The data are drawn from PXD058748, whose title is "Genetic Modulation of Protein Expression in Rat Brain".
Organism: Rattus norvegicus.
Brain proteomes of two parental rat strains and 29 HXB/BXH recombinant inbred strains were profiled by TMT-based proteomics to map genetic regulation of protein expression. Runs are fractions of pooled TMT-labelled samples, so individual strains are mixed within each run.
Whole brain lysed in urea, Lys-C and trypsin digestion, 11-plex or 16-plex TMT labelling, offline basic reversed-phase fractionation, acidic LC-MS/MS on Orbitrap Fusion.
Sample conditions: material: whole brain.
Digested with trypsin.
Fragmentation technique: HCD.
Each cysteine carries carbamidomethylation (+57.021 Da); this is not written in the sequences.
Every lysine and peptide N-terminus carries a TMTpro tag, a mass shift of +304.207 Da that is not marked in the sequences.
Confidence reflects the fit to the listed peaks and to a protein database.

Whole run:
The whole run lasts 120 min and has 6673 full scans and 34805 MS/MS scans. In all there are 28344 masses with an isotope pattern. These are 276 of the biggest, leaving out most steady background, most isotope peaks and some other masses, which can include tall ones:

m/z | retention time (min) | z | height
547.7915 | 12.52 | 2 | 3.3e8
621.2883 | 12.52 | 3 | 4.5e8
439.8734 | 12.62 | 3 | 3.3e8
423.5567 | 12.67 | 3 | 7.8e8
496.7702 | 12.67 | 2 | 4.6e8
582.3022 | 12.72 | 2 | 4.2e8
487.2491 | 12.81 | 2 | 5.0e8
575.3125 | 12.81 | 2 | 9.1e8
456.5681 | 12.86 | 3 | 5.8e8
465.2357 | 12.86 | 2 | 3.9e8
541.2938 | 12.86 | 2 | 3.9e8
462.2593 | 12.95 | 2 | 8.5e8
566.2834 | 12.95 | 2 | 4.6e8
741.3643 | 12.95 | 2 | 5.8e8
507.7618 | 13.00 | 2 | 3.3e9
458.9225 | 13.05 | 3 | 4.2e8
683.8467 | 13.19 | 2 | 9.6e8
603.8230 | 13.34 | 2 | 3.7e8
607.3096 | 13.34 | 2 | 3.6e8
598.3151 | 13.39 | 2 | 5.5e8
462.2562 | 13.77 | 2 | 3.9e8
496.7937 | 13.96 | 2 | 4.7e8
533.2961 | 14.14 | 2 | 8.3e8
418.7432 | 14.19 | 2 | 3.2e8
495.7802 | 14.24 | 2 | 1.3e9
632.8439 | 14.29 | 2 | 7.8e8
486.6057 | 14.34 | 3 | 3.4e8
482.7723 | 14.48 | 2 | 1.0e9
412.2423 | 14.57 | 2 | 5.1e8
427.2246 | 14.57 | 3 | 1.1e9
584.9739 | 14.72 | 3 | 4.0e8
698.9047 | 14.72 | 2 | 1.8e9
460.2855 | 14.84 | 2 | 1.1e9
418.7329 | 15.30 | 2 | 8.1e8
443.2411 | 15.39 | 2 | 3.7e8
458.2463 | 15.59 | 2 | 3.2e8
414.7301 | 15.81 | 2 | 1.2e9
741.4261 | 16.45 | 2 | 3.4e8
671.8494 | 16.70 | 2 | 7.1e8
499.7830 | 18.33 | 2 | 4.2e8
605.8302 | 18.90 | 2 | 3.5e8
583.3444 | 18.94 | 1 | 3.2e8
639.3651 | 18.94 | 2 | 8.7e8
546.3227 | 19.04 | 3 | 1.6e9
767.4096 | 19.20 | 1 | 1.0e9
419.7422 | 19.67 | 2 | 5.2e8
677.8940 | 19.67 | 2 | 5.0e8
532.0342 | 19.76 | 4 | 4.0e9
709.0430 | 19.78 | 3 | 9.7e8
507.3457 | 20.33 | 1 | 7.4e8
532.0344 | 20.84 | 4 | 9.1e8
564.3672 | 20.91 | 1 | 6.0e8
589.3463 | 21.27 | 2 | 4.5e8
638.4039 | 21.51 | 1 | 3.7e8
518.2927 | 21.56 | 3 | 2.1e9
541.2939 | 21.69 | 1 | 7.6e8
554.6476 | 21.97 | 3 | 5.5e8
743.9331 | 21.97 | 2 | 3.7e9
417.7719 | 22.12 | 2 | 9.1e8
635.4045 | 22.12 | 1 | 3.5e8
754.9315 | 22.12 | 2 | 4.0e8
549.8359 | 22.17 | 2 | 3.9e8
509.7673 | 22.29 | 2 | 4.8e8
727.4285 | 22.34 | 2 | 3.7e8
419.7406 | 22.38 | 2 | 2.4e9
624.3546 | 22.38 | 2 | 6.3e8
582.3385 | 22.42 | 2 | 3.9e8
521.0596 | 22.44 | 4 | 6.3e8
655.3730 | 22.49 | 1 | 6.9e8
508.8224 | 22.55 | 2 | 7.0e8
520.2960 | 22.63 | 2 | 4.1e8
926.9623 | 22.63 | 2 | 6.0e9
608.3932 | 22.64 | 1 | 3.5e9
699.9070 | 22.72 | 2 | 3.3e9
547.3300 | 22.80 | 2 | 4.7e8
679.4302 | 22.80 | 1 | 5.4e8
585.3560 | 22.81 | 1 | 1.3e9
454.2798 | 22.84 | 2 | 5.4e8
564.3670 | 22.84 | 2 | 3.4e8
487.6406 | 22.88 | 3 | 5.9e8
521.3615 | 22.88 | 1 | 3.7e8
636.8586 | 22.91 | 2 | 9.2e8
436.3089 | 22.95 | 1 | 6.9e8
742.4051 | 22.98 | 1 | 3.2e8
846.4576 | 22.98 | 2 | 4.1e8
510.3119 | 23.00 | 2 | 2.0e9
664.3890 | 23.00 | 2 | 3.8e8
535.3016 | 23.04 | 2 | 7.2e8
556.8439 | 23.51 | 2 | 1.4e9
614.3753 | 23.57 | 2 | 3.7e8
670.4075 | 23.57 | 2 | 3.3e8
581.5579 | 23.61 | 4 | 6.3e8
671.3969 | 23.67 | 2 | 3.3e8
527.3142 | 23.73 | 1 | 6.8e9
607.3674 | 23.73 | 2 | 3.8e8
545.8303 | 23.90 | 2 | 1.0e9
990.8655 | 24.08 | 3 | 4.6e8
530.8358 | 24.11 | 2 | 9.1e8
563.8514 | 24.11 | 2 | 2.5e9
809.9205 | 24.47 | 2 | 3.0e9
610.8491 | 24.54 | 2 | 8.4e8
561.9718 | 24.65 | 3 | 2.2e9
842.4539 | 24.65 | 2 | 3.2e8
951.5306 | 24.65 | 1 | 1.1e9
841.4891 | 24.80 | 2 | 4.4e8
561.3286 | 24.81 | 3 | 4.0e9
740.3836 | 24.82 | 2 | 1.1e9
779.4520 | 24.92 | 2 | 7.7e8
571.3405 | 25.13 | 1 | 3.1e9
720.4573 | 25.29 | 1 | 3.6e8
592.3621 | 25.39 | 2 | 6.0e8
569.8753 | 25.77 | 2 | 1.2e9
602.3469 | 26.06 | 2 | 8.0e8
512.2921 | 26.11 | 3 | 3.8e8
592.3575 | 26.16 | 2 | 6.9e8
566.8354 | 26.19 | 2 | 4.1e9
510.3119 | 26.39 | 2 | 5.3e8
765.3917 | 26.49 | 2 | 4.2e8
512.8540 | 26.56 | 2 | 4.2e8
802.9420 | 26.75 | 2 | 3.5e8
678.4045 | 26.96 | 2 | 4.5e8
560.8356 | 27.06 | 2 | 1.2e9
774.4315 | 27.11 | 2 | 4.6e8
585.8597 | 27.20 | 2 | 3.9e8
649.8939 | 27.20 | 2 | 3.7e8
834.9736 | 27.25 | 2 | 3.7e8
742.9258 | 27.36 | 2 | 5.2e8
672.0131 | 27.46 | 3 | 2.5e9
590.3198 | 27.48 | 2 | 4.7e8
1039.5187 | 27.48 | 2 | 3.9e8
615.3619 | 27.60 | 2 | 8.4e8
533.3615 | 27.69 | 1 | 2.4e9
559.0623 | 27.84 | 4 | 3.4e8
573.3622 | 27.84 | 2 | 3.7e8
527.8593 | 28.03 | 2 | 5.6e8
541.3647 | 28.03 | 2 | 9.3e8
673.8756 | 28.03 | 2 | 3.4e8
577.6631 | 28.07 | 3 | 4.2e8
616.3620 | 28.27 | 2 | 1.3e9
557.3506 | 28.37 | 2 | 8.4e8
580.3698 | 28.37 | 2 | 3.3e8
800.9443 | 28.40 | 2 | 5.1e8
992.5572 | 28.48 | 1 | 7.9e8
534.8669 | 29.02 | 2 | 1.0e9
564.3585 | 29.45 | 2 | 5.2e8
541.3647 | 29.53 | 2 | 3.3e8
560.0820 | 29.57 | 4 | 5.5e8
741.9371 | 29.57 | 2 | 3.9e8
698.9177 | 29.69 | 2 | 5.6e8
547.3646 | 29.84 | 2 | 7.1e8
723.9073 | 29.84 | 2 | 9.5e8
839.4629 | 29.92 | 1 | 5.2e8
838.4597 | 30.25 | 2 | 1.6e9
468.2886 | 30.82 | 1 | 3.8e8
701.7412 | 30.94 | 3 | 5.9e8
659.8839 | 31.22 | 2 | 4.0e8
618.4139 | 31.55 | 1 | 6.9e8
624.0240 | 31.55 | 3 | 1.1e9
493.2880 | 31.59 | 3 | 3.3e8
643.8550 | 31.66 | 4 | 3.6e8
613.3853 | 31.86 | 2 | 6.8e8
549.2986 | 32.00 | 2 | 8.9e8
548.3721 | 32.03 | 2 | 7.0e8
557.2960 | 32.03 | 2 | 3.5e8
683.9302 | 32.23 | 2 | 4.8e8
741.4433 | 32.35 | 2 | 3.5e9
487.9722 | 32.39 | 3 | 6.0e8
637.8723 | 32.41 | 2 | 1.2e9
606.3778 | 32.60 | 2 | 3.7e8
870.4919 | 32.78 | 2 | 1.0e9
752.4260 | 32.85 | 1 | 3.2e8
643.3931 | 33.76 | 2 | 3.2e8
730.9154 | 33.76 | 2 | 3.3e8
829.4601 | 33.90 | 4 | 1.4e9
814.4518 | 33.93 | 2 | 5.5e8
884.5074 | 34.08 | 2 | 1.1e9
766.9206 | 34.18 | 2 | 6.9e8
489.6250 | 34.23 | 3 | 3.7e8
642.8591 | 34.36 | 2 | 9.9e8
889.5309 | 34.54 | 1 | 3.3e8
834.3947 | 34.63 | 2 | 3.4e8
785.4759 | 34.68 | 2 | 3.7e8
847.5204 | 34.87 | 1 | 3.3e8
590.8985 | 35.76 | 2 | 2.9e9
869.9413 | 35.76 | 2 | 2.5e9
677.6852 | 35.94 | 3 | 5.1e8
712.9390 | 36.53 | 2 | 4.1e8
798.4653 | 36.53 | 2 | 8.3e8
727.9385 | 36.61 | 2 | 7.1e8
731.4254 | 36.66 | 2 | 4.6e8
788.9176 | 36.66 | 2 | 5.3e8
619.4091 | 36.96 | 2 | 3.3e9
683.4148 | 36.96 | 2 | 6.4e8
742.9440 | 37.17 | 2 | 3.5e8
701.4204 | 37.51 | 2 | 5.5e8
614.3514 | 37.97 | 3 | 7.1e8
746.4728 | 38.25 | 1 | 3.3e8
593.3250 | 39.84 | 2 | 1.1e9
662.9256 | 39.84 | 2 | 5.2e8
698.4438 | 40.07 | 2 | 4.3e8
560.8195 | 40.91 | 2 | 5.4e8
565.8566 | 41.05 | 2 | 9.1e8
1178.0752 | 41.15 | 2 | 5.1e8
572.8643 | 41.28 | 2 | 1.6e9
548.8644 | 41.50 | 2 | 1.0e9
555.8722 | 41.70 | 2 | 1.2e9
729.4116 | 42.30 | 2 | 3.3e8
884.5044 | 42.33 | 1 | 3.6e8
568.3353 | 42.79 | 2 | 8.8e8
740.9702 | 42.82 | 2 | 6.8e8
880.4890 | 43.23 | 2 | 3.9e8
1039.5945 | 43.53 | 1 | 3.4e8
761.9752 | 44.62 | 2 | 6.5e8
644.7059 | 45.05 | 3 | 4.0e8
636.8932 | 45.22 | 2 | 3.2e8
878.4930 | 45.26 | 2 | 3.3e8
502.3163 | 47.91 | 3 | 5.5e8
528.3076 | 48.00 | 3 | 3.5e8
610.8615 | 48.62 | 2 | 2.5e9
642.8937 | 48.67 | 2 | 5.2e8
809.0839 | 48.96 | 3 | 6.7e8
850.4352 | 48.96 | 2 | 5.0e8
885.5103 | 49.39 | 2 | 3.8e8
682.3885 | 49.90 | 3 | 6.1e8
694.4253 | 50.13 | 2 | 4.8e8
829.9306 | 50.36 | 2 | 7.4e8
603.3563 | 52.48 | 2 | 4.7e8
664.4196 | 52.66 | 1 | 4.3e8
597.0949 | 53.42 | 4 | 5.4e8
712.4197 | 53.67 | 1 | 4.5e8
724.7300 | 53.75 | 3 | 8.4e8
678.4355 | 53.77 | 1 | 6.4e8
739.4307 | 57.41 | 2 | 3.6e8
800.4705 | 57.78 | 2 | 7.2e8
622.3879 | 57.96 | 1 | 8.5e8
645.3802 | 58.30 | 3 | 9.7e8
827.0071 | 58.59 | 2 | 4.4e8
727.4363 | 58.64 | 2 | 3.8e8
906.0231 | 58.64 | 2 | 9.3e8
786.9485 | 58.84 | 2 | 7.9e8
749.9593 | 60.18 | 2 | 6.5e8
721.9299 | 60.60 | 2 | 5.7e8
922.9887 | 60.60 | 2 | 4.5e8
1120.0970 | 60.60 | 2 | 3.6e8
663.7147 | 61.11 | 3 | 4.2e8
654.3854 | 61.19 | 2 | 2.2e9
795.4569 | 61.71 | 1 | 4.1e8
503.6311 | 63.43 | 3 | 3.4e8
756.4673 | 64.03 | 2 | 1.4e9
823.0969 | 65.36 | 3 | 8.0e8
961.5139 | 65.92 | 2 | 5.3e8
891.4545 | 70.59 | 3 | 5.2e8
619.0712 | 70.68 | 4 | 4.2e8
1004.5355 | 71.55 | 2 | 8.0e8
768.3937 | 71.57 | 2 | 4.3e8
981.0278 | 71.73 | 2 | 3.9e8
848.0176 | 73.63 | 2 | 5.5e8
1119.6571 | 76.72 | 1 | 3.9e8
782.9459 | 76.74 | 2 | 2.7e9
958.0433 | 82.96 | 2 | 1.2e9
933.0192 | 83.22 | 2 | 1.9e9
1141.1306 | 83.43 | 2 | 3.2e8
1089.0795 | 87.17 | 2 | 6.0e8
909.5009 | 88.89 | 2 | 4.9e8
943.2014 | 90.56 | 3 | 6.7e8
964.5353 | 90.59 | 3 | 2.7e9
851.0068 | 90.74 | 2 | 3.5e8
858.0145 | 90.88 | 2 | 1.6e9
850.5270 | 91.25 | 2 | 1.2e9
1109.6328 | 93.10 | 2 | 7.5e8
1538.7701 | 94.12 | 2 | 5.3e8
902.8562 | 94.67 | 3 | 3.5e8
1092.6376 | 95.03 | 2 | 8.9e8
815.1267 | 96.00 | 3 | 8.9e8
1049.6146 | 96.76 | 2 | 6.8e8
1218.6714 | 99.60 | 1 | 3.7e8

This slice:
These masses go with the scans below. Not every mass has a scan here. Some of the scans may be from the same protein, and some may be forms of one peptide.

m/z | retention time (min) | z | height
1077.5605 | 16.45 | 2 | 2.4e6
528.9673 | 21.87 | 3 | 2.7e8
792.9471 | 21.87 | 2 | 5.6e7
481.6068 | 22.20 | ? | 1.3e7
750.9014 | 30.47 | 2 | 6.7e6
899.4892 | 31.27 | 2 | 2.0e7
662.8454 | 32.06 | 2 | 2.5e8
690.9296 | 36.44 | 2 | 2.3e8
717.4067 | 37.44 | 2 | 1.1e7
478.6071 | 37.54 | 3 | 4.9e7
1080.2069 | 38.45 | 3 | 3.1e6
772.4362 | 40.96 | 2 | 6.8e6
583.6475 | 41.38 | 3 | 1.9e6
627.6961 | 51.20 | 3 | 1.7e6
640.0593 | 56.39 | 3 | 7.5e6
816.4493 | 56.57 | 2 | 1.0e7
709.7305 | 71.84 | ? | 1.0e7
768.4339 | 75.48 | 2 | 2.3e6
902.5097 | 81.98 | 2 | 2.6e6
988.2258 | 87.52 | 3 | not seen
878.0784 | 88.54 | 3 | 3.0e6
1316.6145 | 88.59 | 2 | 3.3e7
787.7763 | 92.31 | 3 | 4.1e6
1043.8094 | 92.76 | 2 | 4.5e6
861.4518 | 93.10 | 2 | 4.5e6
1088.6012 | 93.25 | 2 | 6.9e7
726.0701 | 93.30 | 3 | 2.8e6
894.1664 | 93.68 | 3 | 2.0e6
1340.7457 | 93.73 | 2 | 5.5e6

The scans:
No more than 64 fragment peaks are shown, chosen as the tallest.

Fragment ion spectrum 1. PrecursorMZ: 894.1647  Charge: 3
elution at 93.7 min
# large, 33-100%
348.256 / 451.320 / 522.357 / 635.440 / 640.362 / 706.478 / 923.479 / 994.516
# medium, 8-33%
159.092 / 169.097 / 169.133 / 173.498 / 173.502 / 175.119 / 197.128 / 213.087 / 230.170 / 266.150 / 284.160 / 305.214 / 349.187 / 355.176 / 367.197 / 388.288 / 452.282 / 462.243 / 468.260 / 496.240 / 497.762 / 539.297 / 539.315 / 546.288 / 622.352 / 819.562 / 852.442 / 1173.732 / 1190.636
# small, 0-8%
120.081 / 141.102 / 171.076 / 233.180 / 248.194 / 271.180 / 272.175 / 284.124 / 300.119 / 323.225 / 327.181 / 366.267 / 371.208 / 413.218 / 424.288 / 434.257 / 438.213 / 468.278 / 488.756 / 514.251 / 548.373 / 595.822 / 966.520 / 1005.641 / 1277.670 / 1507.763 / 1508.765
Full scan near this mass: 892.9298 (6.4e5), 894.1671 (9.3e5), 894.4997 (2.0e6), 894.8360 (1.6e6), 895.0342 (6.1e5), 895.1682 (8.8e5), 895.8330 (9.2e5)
Peak assignments: 120.081 is imm. F; 141.102 is int AP-CO; 159.092 is imm. W; 169.097 is int AP; 169.133 is int PV-CO; 197.128 is int PV; 213.087 is int PD; 266.150 is int PVS-H2O; 284.124 is int PDA; 284.160 is int PVS; 305.214 is whole tag; 355.176 is int PAW; 371.208 is int AWL; 424.288 is a1; 451.320 is y1; 452.282 is b1; 468.260 is int PAWL; 514.251 is int PVSTE; 522.357 is y2; 539.297 is int PAWLA; 539.315 is b2; 622.352 is b3-H2O; 635.440 is y3; 640.362 is b3; 706.478 is y4; 819.562 is y5; 852.442 is b5; 923.479 is b6; 966.520 is a7; 994.516 is b7; 1005.641 is y6; 1173.732 is y8; 1190.636 is b9; 1277.670 is b10; 1507.763 is b12; 1508.765 is b12 13C
ID: FSTPDAAPVSTEPAWLALAK
Posterior probability: 99%

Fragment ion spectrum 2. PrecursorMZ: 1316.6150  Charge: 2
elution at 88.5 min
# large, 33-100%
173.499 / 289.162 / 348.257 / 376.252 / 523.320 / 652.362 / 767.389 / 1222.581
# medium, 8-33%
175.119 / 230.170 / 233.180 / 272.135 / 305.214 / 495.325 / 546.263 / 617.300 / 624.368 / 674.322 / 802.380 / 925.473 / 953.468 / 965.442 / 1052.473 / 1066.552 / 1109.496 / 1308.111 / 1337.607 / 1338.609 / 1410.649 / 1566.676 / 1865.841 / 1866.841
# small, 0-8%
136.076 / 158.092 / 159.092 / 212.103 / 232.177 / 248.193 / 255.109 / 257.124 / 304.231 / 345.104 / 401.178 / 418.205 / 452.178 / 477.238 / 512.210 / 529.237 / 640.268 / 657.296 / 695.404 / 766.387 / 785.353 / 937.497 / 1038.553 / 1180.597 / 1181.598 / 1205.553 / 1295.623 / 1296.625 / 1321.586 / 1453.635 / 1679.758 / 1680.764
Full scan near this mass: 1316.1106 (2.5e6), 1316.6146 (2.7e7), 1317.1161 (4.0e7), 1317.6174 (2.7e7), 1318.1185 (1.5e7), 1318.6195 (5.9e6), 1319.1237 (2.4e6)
Peak assignments: 136.076 is imm. Y; 158.092 is y1-NH3; 159.092 is imm. W; 175.119 is y1; 257.124 is int QGA; 272.135 is y2-NH3; 289.162 is y2; 305.214 is whole tag; 345.104 is int NDD; 348.257 is a1; 376.252 is b1; 401.178 is y3-NH3; 418.205 is y3; 495.325 is a2; 523.320 is b2; 529.237 is y4-NH3; 546.263 is y4; 617.300 is y5; 624.368 is a3; 652.362 is b3; 657.296 is y6-NH3; 674.322 is y6; 767.389 is b4; 785.353 is y7-NH3; 802.380 is y7; 925.473 is a5; 953.468 is b5; 965.442 is y8; 1038.553 is a6; 1052.473 is y9; 1066.552 is b6; 1109.496 is y10; 1180.597 is b7; 1181.598 is b7 13C; 1205.553 is y11-NH3; 1222.581 is y11; 1295.623 is b8; 1296.625 is b8 13C; 1308.111 is parent-NH3 2+; 1337.607 is y12; 1338.609 is y12 13C; 1410.649 is b9; 1566.676 is y14; 1679.758 is y15; 1680.764 is y15 13C; 1865.841 is y16; 1866.841 is y16 13C
ID: AFEDWLNDDLGSYQGAQENR
Posterior probability: 99%

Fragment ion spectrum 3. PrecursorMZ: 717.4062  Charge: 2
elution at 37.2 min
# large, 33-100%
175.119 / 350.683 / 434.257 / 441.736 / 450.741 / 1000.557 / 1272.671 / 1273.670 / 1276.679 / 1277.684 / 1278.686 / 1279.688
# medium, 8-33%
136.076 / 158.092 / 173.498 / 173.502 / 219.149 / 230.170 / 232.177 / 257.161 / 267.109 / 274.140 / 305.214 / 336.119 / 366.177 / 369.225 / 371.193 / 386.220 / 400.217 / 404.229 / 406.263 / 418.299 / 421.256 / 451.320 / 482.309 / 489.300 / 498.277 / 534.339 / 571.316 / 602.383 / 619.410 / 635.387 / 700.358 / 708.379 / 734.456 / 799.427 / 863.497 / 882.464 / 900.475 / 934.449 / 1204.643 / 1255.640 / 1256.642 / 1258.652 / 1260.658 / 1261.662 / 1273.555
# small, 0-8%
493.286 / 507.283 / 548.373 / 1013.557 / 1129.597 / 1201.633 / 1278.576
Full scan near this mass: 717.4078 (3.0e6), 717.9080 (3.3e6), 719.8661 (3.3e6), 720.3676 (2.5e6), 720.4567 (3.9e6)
Peak assignments: 158.092 is y1-NH3; 175.119 is y1; 257.161 is y2-NH3; 305.214 is whole tag; 366.177 is int HEV; 400.217 is b4 2+; 404.229 is y3-NH3; 406.263 is a1; 421.256 is y3; 434.257 is b1; 441.736 is b5-H2O 2+; 450.741 is b5 2+; 498.277 is b6-H2O 2+; 507.283 is b6 2+; 534.339 is y4; 571.316 is b2; 635.387 is y5; 700.358 is b3; 734.456 is y6; 799.427 is b4; 863.497 is y7; 882.464 is b5-H2O; 900.475 is b5; 1000.557 is y8; 1013.557 is b6
ID: EHEVTIFVR
Posterior probability: 99%

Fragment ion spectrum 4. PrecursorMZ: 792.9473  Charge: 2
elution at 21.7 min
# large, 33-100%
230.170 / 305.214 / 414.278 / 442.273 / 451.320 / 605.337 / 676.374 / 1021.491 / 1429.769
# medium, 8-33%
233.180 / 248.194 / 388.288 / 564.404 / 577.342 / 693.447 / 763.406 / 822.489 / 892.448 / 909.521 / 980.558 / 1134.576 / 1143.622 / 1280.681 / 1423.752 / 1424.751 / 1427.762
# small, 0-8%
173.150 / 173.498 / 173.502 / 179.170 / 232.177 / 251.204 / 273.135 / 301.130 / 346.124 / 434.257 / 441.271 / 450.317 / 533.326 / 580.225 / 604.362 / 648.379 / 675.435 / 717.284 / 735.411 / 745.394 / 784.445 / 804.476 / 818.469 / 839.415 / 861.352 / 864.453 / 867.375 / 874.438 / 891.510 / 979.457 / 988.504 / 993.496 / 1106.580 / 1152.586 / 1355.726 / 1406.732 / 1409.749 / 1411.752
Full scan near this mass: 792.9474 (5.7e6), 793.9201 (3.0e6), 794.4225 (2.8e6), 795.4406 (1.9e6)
Peak assignments: 305.214 is whole tag; 346.124 is int SEE; 414.278 is a1; 442.273 is b1; 451.320 is y1; 564.404 is y2; 577.342 is a2; 605.337 is b2; 648.379 is a3; 675.435 is y3-H2O; 676.374 is b3; 693.447 is y3; 735.411 is a4; 745.394 is b4-H2O; 763.406 is b4; 804.476 is y4-H2O; 822.489 is y4; 864.453 is a5; 874.438 is b5-H2O; 891.510 is y5-H2O; 892.448 is b5; 909.521 is y5; 980.558 is y6; 993.496 is a6; 1021.491 is b6; 1106.580 is a7; 1134.576 is b7; 1143.622 is y7
ID: HYASEEIK
Posterior probability: 99%

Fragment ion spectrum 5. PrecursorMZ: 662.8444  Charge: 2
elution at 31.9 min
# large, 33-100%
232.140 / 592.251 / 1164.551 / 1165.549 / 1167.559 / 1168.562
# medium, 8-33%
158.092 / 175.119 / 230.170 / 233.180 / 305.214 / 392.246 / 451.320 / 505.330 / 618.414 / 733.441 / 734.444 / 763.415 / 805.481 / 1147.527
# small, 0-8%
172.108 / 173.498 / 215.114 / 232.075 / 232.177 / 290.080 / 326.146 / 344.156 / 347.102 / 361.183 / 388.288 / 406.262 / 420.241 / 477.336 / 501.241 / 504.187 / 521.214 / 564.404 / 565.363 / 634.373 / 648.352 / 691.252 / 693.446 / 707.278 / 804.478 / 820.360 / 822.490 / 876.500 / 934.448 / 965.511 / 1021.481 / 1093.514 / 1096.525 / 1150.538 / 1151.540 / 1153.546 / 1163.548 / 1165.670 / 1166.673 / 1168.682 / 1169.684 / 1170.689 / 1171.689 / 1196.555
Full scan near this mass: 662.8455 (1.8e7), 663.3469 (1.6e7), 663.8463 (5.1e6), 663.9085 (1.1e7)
Peak assignments: 158.092 is y1-NH3; 175.119 is y1; 215.114 is y2-NH3; 232.140 is y2; 305.214 is whole tag; 344.156 is y3-NH3; 347.102 is int DAC; 361.183 is y3; 392.246 is b1; 477.336 is a2; 504.187 is y4-NH3; 505.330 is b2; 521.214 is y4; 592.251 is y5; 618.414 is b3; 707.278 is y6; 733.441 is b4; 804.478 is b5; 820.360 is y7
ID: SLLDACEGR
Posterior probability: 99%

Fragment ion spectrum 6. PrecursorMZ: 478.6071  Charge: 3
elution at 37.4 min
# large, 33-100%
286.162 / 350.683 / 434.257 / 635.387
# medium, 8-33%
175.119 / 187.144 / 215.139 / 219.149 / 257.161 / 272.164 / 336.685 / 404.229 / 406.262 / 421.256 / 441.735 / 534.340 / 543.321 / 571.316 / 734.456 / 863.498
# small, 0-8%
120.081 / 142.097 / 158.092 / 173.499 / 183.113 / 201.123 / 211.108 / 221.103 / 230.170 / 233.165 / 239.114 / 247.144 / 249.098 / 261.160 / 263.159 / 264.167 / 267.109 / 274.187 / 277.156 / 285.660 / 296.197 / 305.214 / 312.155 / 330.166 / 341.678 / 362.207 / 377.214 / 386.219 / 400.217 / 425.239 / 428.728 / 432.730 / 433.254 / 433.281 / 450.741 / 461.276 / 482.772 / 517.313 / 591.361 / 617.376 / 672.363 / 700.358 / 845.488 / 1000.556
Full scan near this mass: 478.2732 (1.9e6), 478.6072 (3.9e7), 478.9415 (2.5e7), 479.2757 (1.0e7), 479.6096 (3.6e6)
The same neutral mass as scan 3, in a different charge state and at about the same time. Shared peaks include that scan's b5 2+, y1, y3, y4, y5, y6, y7 and y8.
Peak assignments: 120.081 is imm. F; 158.092 is y1-NH3; 175.119 is y1; 183.113 is int VT-H2O; 187.144 is int TI-CO; 201.123 is int VT; 215.139 is int TI; 219.149 is int FV-CO; 233.165 is int IF-CO; 239.114 is int HE-CO; 247.144 is int FV; 249.098 is int HE-H2O; 257.161 is y2-NH3; 261.160 is int IF; 267.109 is int HE; 274.187 is y2; 277.156 is b2-H2O 2+; 286.162 is b2 2+; 305.214 is whole tag; 312.155 is int EVT-H2O; 330.166 is int EVT; 341.678 is b3-H2O 2+; 350.683 is b3 2+; 362.207 is int TIF; 400.217 is b4 2+; 404.229 is y3-NH3; 406.262 is a1; 421.256 is y3; 434.257 is b1; 441.735 is b5-H2O 2+; 450.741 is b5 2+; 461.276 is int VTIF; 517.313 is y4-NH3; 534.340 is y4; 543.321 is a2; 571.316 is b2; 617.376 is y5-H2O; 635.387 is y5; 672.363 is a3; 700.358 is b3; 734.456 is y6; 845.488 is y7-H2O; 863.498 is y7; 1000.556 is y8
ID: EHEVTIFVR
Posterior probability: 99%

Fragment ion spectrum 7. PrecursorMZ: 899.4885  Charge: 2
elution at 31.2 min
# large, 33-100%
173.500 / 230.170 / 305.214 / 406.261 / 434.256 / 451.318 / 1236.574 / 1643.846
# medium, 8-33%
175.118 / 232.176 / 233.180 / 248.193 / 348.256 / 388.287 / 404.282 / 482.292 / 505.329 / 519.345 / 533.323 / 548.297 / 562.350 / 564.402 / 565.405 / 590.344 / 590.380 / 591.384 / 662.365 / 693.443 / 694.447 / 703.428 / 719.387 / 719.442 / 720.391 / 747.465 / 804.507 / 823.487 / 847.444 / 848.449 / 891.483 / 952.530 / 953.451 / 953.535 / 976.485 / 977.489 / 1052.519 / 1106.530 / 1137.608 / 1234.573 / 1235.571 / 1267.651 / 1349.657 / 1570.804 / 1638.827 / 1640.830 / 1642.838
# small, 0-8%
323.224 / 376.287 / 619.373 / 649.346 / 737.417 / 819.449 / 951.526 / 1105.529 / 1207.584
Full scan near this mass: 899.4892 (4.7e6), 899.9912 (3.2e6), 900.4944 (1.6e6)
Peak assignments: 305.214 is whole tag; 406.261 is a1; 434.256 is b1; 451.318 is y1; 505.329 is a2; 533.323 is b2; 564.402 is y2; 662.365 is b3; 693.443 is y3; 719.387 is b4; 819.449 is a5; 847.444 is b5; 951.526 is y5; 952.530 is y5 13C; 953.535 is y5 13C2; 976.485 is b6; 1105.529 is b7; 1234.573 is b8; 1235.571 is b8 13C
ID: EVEGQEEELK
Posterior probability: 99%

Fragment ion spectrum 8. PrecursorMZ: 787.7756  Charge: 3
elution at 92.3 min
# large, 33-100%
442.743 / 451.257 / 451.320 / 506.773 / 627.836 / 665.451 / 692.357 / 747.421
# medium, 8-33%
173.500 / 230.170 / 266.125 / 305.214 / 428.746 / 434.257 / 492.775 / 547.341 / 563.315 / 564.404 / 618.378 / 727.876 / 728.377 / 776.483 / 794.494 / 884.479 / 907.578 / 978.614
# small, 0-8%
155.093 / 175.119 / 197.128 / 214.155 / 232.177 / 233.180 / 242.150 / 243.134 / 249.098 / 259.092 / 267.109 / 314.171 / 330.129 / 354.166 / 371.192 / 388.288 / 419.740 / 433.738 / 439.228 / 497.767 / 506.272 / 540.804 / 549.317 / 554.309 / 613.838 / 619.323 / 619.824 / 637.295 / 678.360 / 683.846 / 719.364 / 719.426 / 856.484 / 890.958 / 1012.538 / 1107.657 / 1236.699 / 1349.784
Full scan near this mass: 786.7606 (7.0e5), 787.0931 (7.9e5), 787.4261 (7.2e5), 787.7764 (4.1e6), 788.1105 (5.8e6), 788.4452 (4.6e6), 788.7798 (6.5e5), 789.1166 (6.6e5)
Peak assignments: 214.155 is int QL-CO; 242.150 is int QL; 243.134 is int LE; 249.098 is int EH-H2O; 259.092 is int EE; 266.125 is int HQ; 267.109 is int EH; 305.214 is whole tag; 314.171 is int IAE; 330.129 is int EEA; 371.192 is int QLE; 433.738 is b5-H2O 2+; 434.257 is b1; 442.743 is b5 2+; 451.320 is y1; 497.767 is b6-H2O 2+; 506.773 is b6 2+; 547.341 is b2; 554.309 is b7-H2O 2+; 563.315 is b7 2+; 564.404 is y2; 618.378 is b3; 619.323 is b8-NH3 2+; 619.824 is b8-NH3 2+ 13C; 627.836 is b8 2+; 665.451 is y3; 683.846 is b9-NH3 2+; 692.357 is b9 2+; 719.364 is b10-NH3 2+; 719.426 is a4; 727.876 is b10 2+; 728.377 is b10 2+ 13C; 747.421 is b4; 776.483 is y4-H2O; 794.494 is y4; 856.484 is a5; 884.479 is b5; 890.958 is b13-NH3 2+; 907.578 is y5; 978.614 is y6; 1012.538 is b6; 1107.657 is y7; 1236.699 is y8; 1349.784 is y9
ID: EIAEHQLEEALETLK
Posterior probability: 99%

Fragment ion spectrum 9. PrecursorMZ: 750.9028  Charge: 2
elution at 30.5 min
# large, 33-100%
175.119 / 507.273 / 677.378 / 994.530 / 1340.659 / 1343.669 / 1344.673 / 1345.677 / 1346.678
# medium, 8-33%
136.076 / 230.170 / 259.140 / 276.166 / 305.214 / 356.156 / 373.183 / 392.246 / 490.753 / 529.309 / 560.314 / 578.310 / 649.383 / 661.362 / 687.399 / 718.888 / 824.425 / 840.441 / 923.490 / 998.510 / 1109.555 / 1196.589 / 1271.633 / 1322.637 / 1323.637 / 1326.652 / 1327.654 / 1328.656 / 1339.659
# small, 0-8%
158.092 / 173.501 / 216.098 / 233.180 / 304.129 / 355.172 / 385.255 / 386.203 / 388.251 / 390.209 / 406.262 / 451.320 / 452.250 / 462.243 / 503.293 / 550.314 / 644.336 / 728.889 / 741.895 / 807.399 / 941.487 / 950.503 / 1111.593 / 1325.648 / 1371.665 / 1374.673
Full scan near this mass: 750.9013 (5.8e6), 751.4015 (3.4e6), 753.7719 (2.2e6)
Peak assignments: 136.076 is imm. Y; 158.092 is y1-NH3; 175.119 is y1; 216.098 is int NT; 259.140 is y2-NH3; 276.166 is y2; 305.214 is whole tag; 373.183 is y3-NH3; 386.203 is int TGLN; 390.209 is y3; 392.246 is b1; 503.293 is y4; 507.273 is b2; 550.314 is a3; 560.314 is y5; 578.310 is b3; 644.336 is y6-NH3; 649.383 is a4; 661.362 is y6; 677.378 is b4; 741.895 is parent-H2O 2+; 807.399 is y7-NH3; 824.425 is y7; 840.441 is b5; 923.490 is y8; 941.487 is b6; 994.530 is y9; 998.510 is b7; 1109.555 is y10; 1111.593 is b8
ID: SDAVYTGLNTR
Posterior probability: 99%

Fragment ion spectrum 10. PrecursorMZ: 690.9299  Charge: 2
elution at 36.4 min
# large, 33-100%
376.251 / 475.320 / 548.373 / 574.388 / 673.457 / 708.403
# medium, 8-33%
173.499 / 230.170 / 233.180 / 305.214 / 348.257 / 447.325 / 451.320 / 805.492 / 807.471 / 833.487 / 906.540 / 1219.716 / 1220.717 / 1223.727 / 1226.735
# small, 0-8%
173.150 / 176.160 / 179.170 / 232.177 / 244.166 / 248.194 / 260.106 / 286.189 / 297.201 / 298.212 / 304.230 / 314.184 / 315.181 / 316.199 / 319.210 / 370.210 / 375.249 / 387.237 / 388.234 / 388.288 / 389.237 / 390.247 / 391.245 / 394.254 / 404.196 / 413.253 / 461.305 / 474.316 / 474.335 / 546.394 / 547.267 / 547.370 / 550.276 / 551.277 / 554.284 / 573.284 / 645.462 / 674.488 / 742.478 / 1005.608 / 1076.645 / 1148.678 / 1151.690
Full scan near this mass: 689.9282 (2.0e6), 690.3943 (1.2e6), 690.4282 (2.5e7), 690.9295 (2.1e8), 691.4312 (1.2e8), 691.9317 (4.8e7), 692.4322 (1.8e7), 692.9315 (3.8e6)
Peak assignments: 260.106 is int VC; 298.212 is int VVV; 305.214 is whole tag; 348.257 is a1; 376.251 is b1; 447.325 is a2; 451.320 is y1; 475.320 is b2; 546.394 is a3; 548.373 is y2; 574.388 is b3; 645.462 is a4; 673.457 is b4; 708.403 is y3; 805.492 is a5; 807.471 is y4; 833.487 is b5; 906.540 is y5; 1005.608 is y6
ID: AVVVCPK
Posterior probability: 99%

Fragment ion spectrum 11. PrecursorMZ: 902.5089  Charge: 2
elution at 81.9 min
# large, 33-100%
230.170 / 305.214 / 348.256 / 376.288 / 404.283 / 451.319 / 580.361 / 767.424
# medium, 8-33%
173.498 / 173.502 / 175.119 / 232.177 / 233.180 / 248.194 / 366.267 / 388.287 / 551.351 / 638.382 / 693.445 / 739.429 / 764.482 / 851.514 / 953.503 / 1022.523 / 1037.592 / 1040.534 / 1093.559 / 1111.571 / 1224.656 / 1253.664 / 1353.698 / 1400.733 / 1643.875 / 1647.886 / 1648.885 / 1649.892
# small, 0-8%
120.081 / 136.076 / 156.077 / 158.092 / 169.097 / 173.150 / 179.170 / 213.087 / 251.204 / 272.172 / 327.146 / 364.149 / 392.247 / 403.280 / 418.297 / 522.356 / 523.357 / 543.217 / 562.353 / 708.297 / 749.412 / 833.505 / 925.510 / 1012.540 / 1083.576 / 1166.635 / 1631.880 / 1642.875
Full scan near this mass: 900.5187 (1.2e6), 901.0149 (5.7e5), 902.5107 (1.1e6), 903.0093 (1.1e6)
Peak assignments: 120.081 is imm. F; 305.214 is whole tag; 364.149 is int FSE; 376.288 is a1; 404.283 is b1; 451.319 is y1; 523.357 is a2; 551.351 is b2; 562.353 is y2-H2O; 580.361 is y2; 638.382 is b3; 693.445 is y3; 739.429 is a4; 749.412 is b4-H2O; 764.482 is y4; 767.424 is b4; 833.505 is y5-H2O; 851.514 is y5; 925.510 is a5; 953.503 is b5; 1012.540 is a6; 1022.523 is b6-H2O; 1037.592 is y6; 1040.534 is b6; 1083.576 is a7; 1093.559 is b7-H2O; 1111.571 is b7; 1166.635 is y7; 1224.656 is b8; 1253.664 is y8; 1353.698 is b9; 1400.733 is y9
ID: VFSEWSAIEK
Posterior probability: 99%

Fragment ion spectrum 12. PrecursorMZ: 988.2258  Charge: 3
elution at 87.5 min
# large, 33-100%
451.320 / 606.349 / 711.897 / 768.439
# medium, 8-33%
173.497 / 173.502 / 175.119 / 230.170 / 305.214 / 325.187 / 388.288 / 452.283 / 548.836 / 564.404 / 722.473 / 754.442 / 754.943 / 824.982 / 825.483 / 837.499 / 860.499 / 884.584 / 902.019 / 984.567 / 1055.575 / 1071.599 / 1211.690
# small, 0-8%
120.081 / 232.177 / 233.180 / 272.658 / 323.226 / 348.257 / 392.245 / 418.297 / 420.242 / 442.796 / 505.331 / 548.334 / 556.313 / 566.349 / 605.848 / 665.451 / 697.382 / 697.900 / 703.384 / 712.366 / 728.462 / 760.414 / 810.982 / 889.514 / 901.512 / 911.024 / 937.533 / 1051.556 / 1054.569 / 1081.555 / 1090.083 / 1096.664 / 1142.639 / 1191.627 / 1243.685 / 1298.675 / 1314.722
Peak assignments: 120.081 is imm. F; 305.214 is whole tag; 325.187 is int PNL; 442.796 is b2 2+; 451.320 is y1; 452.283 is b1; 548.836 is b4 2+; 564.404 is y2; 606.349 is b5 2+; 665.451 is y3; 703.384 is b7-NH3 2+; 711.897 is b7 2+; 722.473 is y4; 760.414 is int KPDD; 768.439 is b8 2+; 824.982 is b9 2+; 825.483 is b9 2+ 13C; 837.499 is y5; 860.499 is b10 2+; 884.584 is b2; 902.019 is b11-H2O 2+; 911.024 is b11 2+; 937.533 is b12-H2O 2+; 984.567 is y6; 1054.569 is y7-NH3; 1071.599 is y7; 1096.664 is b4; 1142.639 is y8; 1191.627 is b17-NH3 2+; 1211.690 is b5; 1243.685 is y9; 1314.722 is y10
ID: FKPDDPNLLATASFDGTIK
Posterior probability: 99%

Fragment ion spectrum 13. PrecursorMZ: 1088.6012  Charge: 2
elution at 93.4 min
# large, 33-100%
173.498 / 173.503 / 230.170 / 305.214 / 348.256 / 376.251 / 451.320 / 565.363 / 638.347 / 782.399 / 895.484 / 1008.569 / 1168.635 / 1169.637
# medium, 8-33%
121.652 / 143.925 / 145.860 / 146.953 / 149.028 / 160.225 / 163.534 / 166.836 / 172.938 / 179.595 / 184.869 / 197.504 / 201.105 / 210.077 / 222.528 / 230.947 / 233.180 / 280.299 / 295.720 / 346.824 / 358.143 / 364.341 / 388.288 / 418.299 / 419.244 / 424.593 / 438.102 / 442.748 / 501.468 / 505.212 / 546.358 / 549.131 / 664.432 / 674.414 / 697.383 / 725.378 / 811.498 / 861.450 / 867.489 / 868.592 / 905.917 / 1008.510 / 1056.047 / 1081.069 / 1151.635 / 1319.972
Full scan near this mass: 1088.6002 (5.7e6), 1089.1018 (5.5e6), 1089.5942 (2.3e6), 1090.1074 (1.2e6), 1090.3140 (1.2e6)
Peak assignments: 305.214 is whole tag; 348.256 is a1; 358.143 is int PME; 376.251 is b1; 451.320 is y1; 505.212 is int PMEF; 565.363 is y2; 638.347 is b3; 664.432 is y3; 697.383 is a4; 725.378 is b4; 782.399 is b5; 811.498 is y4; 867.489 is a6; 895.484 is b6; 1008.569 is b7; 1168.635 is y7
ID: AFDSGIIPMEFVNK
Posterior probability: 99%

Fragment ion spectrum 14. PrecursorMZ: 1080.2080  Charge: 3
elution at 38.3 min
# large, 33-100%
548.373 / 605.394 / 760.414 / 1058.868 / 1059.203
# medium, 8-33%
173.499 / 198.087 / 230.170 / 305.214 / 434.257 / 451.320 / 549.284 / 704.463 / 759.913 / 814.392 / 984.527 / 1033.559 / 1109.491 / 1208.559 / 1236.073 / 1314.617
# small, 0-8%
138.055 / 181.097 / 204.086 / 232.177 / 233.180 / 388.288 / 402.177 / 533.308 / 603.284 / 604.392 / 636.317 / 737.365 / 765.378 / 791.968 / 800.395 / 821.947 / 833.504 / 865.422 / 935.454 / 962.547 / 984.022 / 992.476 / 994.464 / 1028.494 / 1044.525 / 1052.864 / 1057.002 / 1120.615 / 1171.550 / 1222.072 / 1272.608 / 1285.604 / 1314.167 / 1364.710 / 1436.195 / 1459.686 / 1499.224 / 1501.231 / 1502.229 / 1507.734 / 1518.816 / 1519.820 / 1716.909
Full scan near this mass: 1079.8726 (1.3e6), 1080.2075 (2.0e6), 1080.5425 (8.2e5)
Peak assignments: 305.214 is whole tag; 434.257 is b1; 451.320 is y1; 548.373 is y2; 549.284 is b2; 605.394 is y3; 636.317 is b3; 704.463 is y4; 737.365 is b4; 833.504 is y5; 865.422 is b5; 962.547 is y6; 994.464 is b6; 1058.868 is parent-CH4SO 3+; 1059.203 is parent-CH4SO 3+ 13C; 1109.491 is b7; 1120.615 is y8; 1208.559 is b8; 1459.686 is b11-CH4SO
ID: EDSTQEDVPAM(+15.99)PALENAGTEEVGPK
Posterior probability: 90%

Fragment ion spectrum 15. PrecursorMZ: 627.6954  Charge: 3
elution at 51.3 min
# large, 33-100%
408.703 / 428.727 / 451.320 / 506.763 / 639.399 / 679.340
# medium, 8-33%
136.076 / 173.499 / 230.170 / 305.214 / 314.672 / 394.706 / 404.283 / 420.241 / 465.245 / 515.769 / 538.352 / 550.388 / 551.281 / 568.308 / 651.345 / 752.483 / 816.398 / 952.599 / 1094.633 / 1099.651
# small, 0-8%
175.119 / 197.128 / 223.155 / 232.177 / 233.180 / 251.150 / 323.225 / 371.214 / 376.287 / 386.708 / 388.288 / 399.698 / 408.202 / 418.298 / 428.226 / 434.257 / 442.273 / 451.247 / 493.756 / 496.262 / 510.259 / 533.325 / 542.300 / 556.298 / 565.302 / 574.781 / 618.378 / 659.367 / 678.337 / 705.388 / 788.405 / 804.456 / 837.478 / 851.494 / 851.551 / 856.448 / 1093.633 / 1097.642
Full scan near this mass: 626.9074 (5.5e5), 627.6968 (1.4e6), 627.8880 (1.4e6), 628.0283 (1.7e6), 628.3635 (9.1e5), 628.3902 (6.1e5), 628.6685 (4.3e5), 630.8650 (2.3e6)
Peak assignments: 223.155 is int HL-CO; 251.150 is int HL; 305.214 is whole tag; 399.698 is b4-H2O 2+; 408.703 is b4 2+; 420.241 is b1; 451.320 is y1; 465.245 is b5 2+; 506.763 is b6-H2O 2+; 515.769 is b6 2+; 538.352 is y2; 551.281 is b2; 556.298 is b7-H2O 2+; 565.302 is b7 2+; 639.399 is y3; 651.345 is a3; 679.340 is b3; 752.483 is y4; 788.405 is a4; 816.398 is b4; 851.551 is y5; 952.599 is y6
ID: DMQHLTVLTSK
Posterior probability: 99%

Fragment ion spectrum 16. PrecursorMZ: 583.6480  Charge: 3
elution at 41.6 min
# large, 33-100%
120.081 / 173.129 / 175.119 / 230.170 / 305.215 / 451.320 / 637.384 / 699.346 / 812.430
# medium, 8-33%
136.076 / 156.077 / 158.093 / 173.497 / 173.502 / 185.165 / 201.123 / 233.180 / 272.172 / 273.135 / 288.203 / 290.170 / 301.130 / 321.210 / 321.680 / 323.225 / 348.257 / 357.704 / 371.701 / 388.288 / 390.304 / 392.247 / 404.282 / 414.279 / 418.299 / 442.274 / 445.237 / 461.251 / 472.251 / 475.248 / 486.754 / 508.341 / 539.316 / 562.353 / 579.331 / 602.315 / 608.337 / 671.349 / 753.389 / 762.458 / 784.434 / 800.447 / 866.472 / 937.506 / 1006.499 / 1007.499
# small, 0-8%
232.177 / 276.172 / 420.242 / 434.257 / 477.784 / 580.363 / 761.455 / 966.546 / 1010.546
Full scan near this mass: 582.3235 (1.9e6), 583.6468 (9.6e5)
Peak assignments: 120.081 is imm. F; 136.076 is imm. Y; 305.215 is whole tag; 392.247 is b1; 451.320 is y1; 475.248 is b5 2+; 539.316 is b2; 562.353 is y2-H2O; 580.363 is y2; 637.384 is y3; 671.349 is a3; 699.346 is b3; 784.434 is a4; 800.447 is y4; 812.430 is b4; 937.506 is y5
ID: SFCLHYGEK
Posterior probability: 99%

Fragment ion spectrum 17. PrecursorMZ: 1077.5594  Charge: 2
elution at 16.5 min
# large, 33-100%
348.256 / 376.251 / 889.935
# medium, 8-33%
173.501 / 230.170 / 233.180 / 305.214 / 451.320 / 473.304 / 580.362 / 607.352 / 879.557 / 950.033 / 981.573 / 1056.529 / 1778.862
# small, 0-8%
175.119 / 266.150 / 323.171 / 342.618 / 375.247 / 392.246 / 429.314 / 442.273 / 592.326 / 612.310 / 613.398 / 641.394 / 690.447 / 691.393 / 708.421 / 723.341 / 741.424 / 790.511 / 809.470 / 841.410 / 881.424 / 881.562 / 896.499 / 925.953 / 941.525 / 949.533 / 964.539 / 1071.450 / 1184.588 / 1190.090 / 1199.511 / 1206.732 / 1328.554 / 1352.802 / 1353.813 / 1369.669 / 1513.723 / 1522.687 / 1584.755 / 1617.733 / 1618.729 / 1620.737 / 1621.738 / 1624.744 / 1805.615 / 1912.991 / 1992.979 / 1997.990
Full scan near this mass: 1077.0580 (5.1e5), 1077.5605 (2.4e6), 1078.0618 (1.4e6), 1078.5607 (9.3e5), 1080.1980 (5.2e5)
Peak assignments: 266.150 is int PPA; 305.214 is whole tag; 323.171 is int PPAG; 348.256 is a1; 376.251 is b1; 451.320 is y1; 473.304 is b2; 580.362 is y2; 613.398 is a4; 641.394 is b4; 691.393 is y3-NH3; 708.421 is y3; 809.470 is y4; 841.410 is y13 2+; 881.424 is y14-NH3 2+; 889.935 is y14 2+; 896.499 is y5; 1056.529 is y6; 1184.588 is y7; 1369.669 is y9; 1513.723 is y11; 1584.755 is y12; 1778.862 is y14
ID: APPAGSGQQCSTQEK
Posterior probability: 99%

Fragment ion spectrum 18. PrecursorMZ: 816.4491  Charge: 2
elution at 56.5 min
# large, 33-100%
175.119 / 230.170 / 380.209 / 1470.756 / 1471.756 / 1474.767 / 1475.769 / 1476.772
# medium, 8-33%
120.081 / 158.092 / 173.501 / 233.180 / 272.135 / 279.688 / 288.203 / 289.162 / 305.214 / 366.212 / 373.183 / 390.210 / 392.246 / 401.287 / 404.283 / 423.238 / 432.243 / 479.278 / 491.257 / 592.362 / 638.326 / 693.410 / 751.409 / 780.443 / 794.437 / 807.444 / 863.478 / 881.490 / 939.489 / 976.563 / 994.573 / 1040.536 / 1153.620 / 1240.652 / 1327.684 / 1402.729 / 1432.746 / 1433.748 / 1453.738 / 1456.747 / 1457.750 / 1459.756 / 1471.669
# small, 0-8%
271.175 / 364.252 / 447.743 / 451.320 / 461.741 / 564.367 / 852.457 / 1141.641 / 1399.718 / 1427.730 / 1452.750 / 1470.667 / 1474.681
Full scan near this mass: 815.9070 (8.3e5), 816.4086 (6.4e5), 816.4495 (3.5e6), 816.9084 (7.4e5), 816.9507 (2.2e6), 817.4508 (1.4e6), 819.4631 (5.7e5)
Peak assignments: 120.081 is imm. F; 158.092 is y1-NH3; 175.119 is y1; 272.135 is y3-NH3; 289.162 is y3; 305.214 is whole tag; 364.252 is a1; 373.183 is y4-NH3; 390.210 is y4; 392.246 is b1; 479.278 is b2; 491.257 is y5; 564.367 is a3; 592.362 is b3; 638.326 is y6; 693.410 is b4; 751.409 is y7; 780.443 is b5; 807.444 is parent-H2O 2+; 852.457 is y8; 863.478 is b6-H2O; 881.490 is b6; 939.489 is y9; 976.563 is b7-H2O; 994.573 is b7; 1040.536 is y10; 1141.641 is b8; 1153.620 is y11; 1240.652 is y12
ID: SSLTSTIFTTGGR
Posterior probability: 99%

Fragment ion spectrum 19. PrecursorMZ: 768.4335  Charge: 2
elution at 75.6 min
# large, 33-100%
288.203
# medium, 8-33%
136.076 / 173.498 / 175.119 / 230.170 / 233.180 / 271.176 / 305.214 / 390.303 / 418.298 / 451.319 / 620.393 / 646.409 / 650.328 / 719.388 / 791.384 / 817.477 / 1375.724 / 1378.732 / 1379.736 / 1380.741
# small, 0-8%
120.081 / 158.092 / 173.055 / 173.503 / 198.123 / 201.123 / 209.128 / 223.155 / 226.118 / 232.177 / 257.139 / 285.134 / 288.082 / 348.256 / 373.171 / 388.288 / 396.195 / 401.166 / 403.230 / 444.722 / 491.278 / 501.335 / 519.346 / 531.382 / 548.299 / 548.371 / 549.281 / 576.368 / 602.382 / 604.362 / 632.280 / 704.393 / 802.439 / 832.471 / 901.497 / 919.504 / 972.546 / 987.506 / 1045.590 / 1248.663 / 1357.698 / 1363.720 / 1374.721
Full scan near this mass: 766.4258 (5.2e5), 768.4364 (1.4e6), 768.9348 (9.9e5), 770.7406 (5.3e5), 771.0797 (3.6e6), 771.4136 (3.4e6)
Peak assignments: 158.092 is y1-NH3; 175.119 is y1; 201.123 is int LS; 271.176 is y2-NH3; 288.203 is y2; 305.214 is whole tag; 403.230 is y3; 491.278 is b2; 576.368 is a3; 604.362 is b3; 704.393 is y6; 719.388 is b4; 817.477 is y7; 832.471 is b5; 901.497 is b6-H2O; 919.504 is b6; 1045.590 is y9; 1248.663 is b9
ID: GELDLSLTDLR
Posterior probability: 99%

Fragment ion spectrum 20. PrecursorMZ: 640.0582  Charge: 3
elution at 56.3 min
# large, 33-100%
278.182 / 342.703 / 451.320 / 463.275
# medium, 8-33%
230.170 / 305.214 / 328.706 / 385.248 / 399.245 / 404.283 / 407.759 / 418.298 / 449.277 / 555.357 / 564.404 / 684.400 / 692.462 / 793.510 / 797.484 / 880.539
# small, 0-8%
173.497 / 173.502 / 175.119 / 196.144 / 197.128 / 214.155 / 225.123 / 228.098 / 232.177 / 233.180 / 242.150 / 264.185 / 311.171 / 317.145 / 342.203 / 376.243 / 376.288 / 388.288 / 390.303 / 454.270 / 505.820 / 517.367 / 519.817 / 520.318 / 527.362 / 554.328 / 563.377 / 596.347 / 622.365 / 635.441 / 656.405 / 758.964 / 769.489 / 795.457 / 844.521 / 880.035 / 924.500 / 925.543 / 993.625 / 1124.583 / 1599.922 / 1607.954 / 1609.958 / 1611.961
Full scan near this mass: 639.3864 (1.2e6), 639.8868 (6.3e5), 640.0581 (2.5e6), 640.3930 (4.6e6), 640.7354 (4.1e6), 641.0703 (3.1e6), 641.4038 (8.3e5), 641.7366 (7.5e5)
Peak assignments: 214.155 is int IQ-CO; 242.150 is int IQ; 278.182 is b2 2+; 305.214 is whole tag; 317.145 is int STGA; 342.703 is b3 2+; 390.303 is a1; 399.245 is b4 2+; 418.298 is b1; 451.320 is y1; 454.270 is b5-H2O 2+; 463.275 is b5 2+; 519.817 is b6 2+; 520.318 is b6 2+ 13C; 527.362 is a2; 554.328 is b7-H2O 2+; 555.357 is b2; 564.404 is y2; 635.441 is y3; 656.405 is a3; 684.400 is b3; 692.462 is y4; 769.489 is a4; 793.510 is y5; 797.484 is b4; 880.539 is y6; 925.543 is b5; 993.625 is y7
ID: LHEIQISTGAIK
Posterior probability: 99%

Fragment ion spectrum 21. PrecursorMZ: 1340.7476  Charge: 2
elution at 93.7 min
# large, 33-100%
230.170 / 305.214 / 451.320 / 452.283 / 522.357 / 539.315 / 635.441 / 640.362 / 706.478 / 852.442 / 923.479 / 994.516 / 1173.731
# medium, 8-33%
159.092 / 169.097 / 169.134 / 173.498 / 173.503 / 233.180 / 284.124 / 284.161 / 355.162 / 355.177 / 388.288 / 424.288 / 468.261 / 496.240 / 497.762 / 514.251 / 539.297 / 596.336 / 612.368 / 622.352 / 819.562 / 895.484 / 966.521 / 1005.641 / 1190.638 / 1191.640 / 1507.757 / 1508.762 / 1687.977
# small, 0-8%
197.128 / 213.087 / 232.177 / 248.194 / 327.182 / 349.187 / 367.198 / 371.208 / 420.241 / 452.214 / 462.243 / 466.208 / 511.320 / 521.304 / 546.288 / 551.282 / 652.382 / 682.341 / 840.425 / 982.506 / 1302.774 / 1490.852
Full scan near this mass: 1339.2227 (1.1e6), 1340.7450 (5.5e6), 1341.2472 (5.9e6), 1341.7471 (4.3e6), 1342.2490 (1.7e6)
The same neutral mass as scan 1, at another charge and at about the same time. The peaks in common include that scan's b12, y1, y2, y3, y4, y5, y6 and y8.
Peak assignments: 159.092 is imm. W; 169.097 is int AP; 169.134 is int PV-CO; 197.128 is int PV; 213.087 is int PD; 284.124 is int PDA; 284.161 is int PVS; 305.214 is whole tag; 355.162 is int PDAA; 355.177 is int PAW; 371.208 is int AWL; 424.288 is a1; 451.320 is y1; 452.214 is int PDAAP; 452.283 is b1; 468.261 is int PAWL; 511.320 is a2; 514.251 is int PVSTE; 521.304 is b2-H2O; 522.357 is y2; 539.297 is int PAWLA; 539.315 is b2; 551.282 is int PDAAPV; 612.368 is a3; 622.352 is b3-H2O; 635.441 is y3; 640.362 is b3; 652.382 is int PAWLAL; 706.478 is y4; 819.562 is y5; 852.442 is b5; 895.484 is a6; 923.479 is b6; 966.521 is a7; 994.516 is b7; 1005.641 is y6; 1173.731 is y8; 1190.638 is b9; 1191.640 is b9 13C; 1302.774 is y9; 1490.852 is y11; 1507.757 is b12; 1508.762 is b12 13C
ID: FSTPDAAPVSTEPAWLALAK
Posterior probability: 99%

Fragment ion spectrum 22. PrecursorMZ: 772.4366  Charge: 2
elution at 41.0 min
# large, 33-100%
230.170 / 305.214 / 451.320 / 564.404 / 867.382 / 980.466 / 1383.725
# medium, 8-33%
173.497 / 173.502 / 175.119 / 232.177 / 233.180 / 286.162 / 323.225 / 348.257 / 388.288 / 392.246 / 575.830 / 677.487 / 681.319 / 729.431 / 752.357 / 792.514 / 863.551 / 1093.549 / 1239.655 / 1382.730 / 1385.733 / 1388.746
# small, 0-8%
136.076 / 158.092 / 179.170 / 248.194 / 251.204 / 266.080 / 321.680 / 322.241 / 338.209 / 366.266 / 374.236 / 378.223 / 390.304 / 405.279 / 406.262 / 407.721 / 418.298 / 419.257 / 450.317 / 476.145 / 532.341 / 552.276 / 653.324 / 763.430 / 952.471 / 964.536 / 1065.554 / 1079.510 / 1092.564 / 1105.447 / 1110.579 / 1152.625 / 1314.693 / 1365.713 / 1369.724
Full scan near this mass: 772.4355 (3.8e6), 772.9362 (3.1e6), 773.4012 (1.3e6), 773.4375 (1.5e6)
Peak assignments: 305.214 is whole tag; 392.246 is b1; 451.320 is y1; 476.145 is int CEAD; 552.276 is b2; 564.404 is y2; 653.324 is a3; 677.487 is y3; 681.319 is b3; 752.357 is b4; 763.430 is parent-H2O 2+; 792.514 is y4; 863.551 is y5; 867.382 is b5; 952.471 is a6; 980.466 is b6; 1065.554 is a7; 1093.549 is b7; 1152.625 is y7
ID: SCEADILK
Posterior probability: 99%

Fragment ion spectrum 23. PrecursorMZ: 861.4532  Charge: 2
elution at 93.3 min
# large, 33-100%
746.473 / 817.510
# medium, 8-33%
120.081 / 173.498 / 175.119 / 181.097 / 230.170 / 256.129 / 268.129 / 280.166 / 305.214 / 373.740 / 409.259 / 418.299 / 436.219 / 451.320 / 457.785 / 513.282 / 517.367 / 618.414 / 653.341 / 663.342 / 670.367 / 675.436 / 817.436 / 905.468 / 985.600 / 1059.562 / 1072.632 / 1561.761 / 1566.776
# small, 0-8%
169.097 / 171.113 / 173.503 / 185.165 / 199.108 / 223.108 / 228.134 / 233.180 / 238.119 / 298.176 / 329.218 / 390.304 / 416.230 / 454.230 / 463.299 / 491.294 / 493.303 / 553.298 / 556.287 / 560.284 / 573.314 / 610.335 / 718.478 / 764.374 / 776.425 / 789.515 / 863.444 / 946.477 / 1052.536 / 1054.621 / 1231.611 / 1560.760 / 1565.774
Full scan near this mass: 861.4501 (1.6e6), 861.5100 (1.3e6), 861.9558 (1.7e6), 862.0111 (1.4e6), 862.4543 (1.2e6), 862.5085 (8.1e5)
Peak assignments: 120.081 is imm. F; 175.119 is y1; 305.214 is whole tag; 463.299 is a1; 491.294 is b1; 556.287 is y5-NH3; 573.314 is y5; 653.341 is y6-NH3; 663.342 is b3; 670.367 is y6; 776.425 is b4; 817.436 is y7; 905.468 is b5; 946.477 is y8; 1052.536 is b6; 1059.562 is y9; 1231.611 is y11
ID: WGDIEFPPPFGR
Posterior probability: 99%

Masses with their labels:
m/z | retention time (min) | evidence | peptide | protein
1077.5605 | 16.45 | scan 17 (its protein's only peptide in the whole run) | APPAGSGQQCSTQEK | RCG28404 (A6HVL2) (rests on one peptide)
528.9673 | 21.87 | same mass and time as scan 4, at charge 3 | HYASEEIK | Sptbn1
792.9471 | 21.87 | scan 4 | HYASEEIK | Sptbn1
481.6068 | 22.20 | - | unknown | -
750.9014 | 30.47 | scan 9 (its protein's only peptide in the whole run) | SDAVYTGLNTR | Fcer1g (rests on one peptide)
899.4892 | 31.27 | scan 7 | EVEGQEEELK | Cracd
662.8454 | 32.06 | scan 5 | SLLDACEGR | Sptbn1
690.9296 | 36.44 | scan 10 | AVVVCPK | Hnrnpu
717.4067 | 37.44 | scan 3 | EHEVTIFVR | Acly
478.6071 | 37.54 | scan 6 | EHEVTIFVR | Acly
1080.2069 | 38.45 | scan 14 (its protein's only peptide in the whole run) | EDSTQEDVPAM(+15.99)PALENAGTEEVGPK | Trappc12 (rests on one peptide)
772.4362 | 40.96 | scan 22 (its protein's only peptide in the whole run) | SCEADILK | Dzip3 (rests on one peptide)
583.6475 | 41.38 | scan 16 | SFCLHYGEK | Epb41l1 (or a close relative)
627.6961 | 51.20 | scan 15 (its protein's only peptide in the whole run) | DMQHLTVLTSK | Pcsk2 (rests on one peptide)
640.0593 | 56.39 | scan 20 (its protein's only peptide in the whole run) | LHEIQISTGAIK | Brinp1 (rests on one peptide)
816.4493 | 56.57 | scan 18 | SSLTSTIFTTGGR | Tnr
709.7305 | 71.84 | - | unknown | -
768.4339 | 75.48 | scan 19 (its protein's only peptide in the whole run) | GELDLSLTDLR | Tmem200c (rests on one peptide)
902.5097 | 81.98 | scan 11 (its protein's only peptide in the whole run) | VFSEWSAIEK | Snx4 (rests on one peptide)
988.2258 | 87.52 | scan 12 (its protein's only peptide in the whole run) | FKPDDPNLLATASFDGTIK | Wdr17 (rests on one peptide)
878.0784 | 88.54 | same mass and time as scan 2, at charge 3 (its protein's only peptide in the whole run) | AFEDWLNDDLGSYQGAQENR | Arfgap1 (rests on one peptide)
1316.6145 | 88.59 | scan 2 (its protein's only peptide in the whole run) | AFEDWLNDDLGSYQGAQENR | Arfgap1 (rests on one peptide)
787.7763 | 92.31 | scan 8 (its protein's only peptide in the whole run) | EIAEHQLEEALETLK | Bicd1 (rests on one peptide)
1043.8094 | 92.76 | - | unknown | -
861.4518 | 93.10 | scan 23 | WGDIEFPPPFGR | Acly
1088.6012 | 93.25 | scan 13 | AFDSGIIPMEFVNK | Acly
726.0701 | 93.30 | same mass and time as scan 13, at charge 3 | AFDSGIIPMEFVNK | Acly
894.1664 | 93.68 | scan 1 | FSTPDAAPVSTEPAWLALAK | Cracd
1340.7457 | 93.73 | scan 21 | FSTPDAAPVSTEPAWLALAK | Cracd

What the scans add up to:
- Scans 1, 7 and 21: 2 peptides of Capping protein inhibiting regulator of actin dynamics (Cracd, A0ABK0LCY4). These scans cover residues 410-419 and 1303-1322 of its 1336 residues.
- Scans 3, 6, 13 and 23: 3 peptides of ATP-citrate synthase (Acly, P16638). These scans cover residues 233-244, 370-378 and 948-961 of its 1100 residues.
- Scans 4 and 5: 2 peptides of Spectrin beta chain (Sptbn1, A6JQC5). These scans cover residues 1895-1903 and 1982-1989 of its 2363 residues.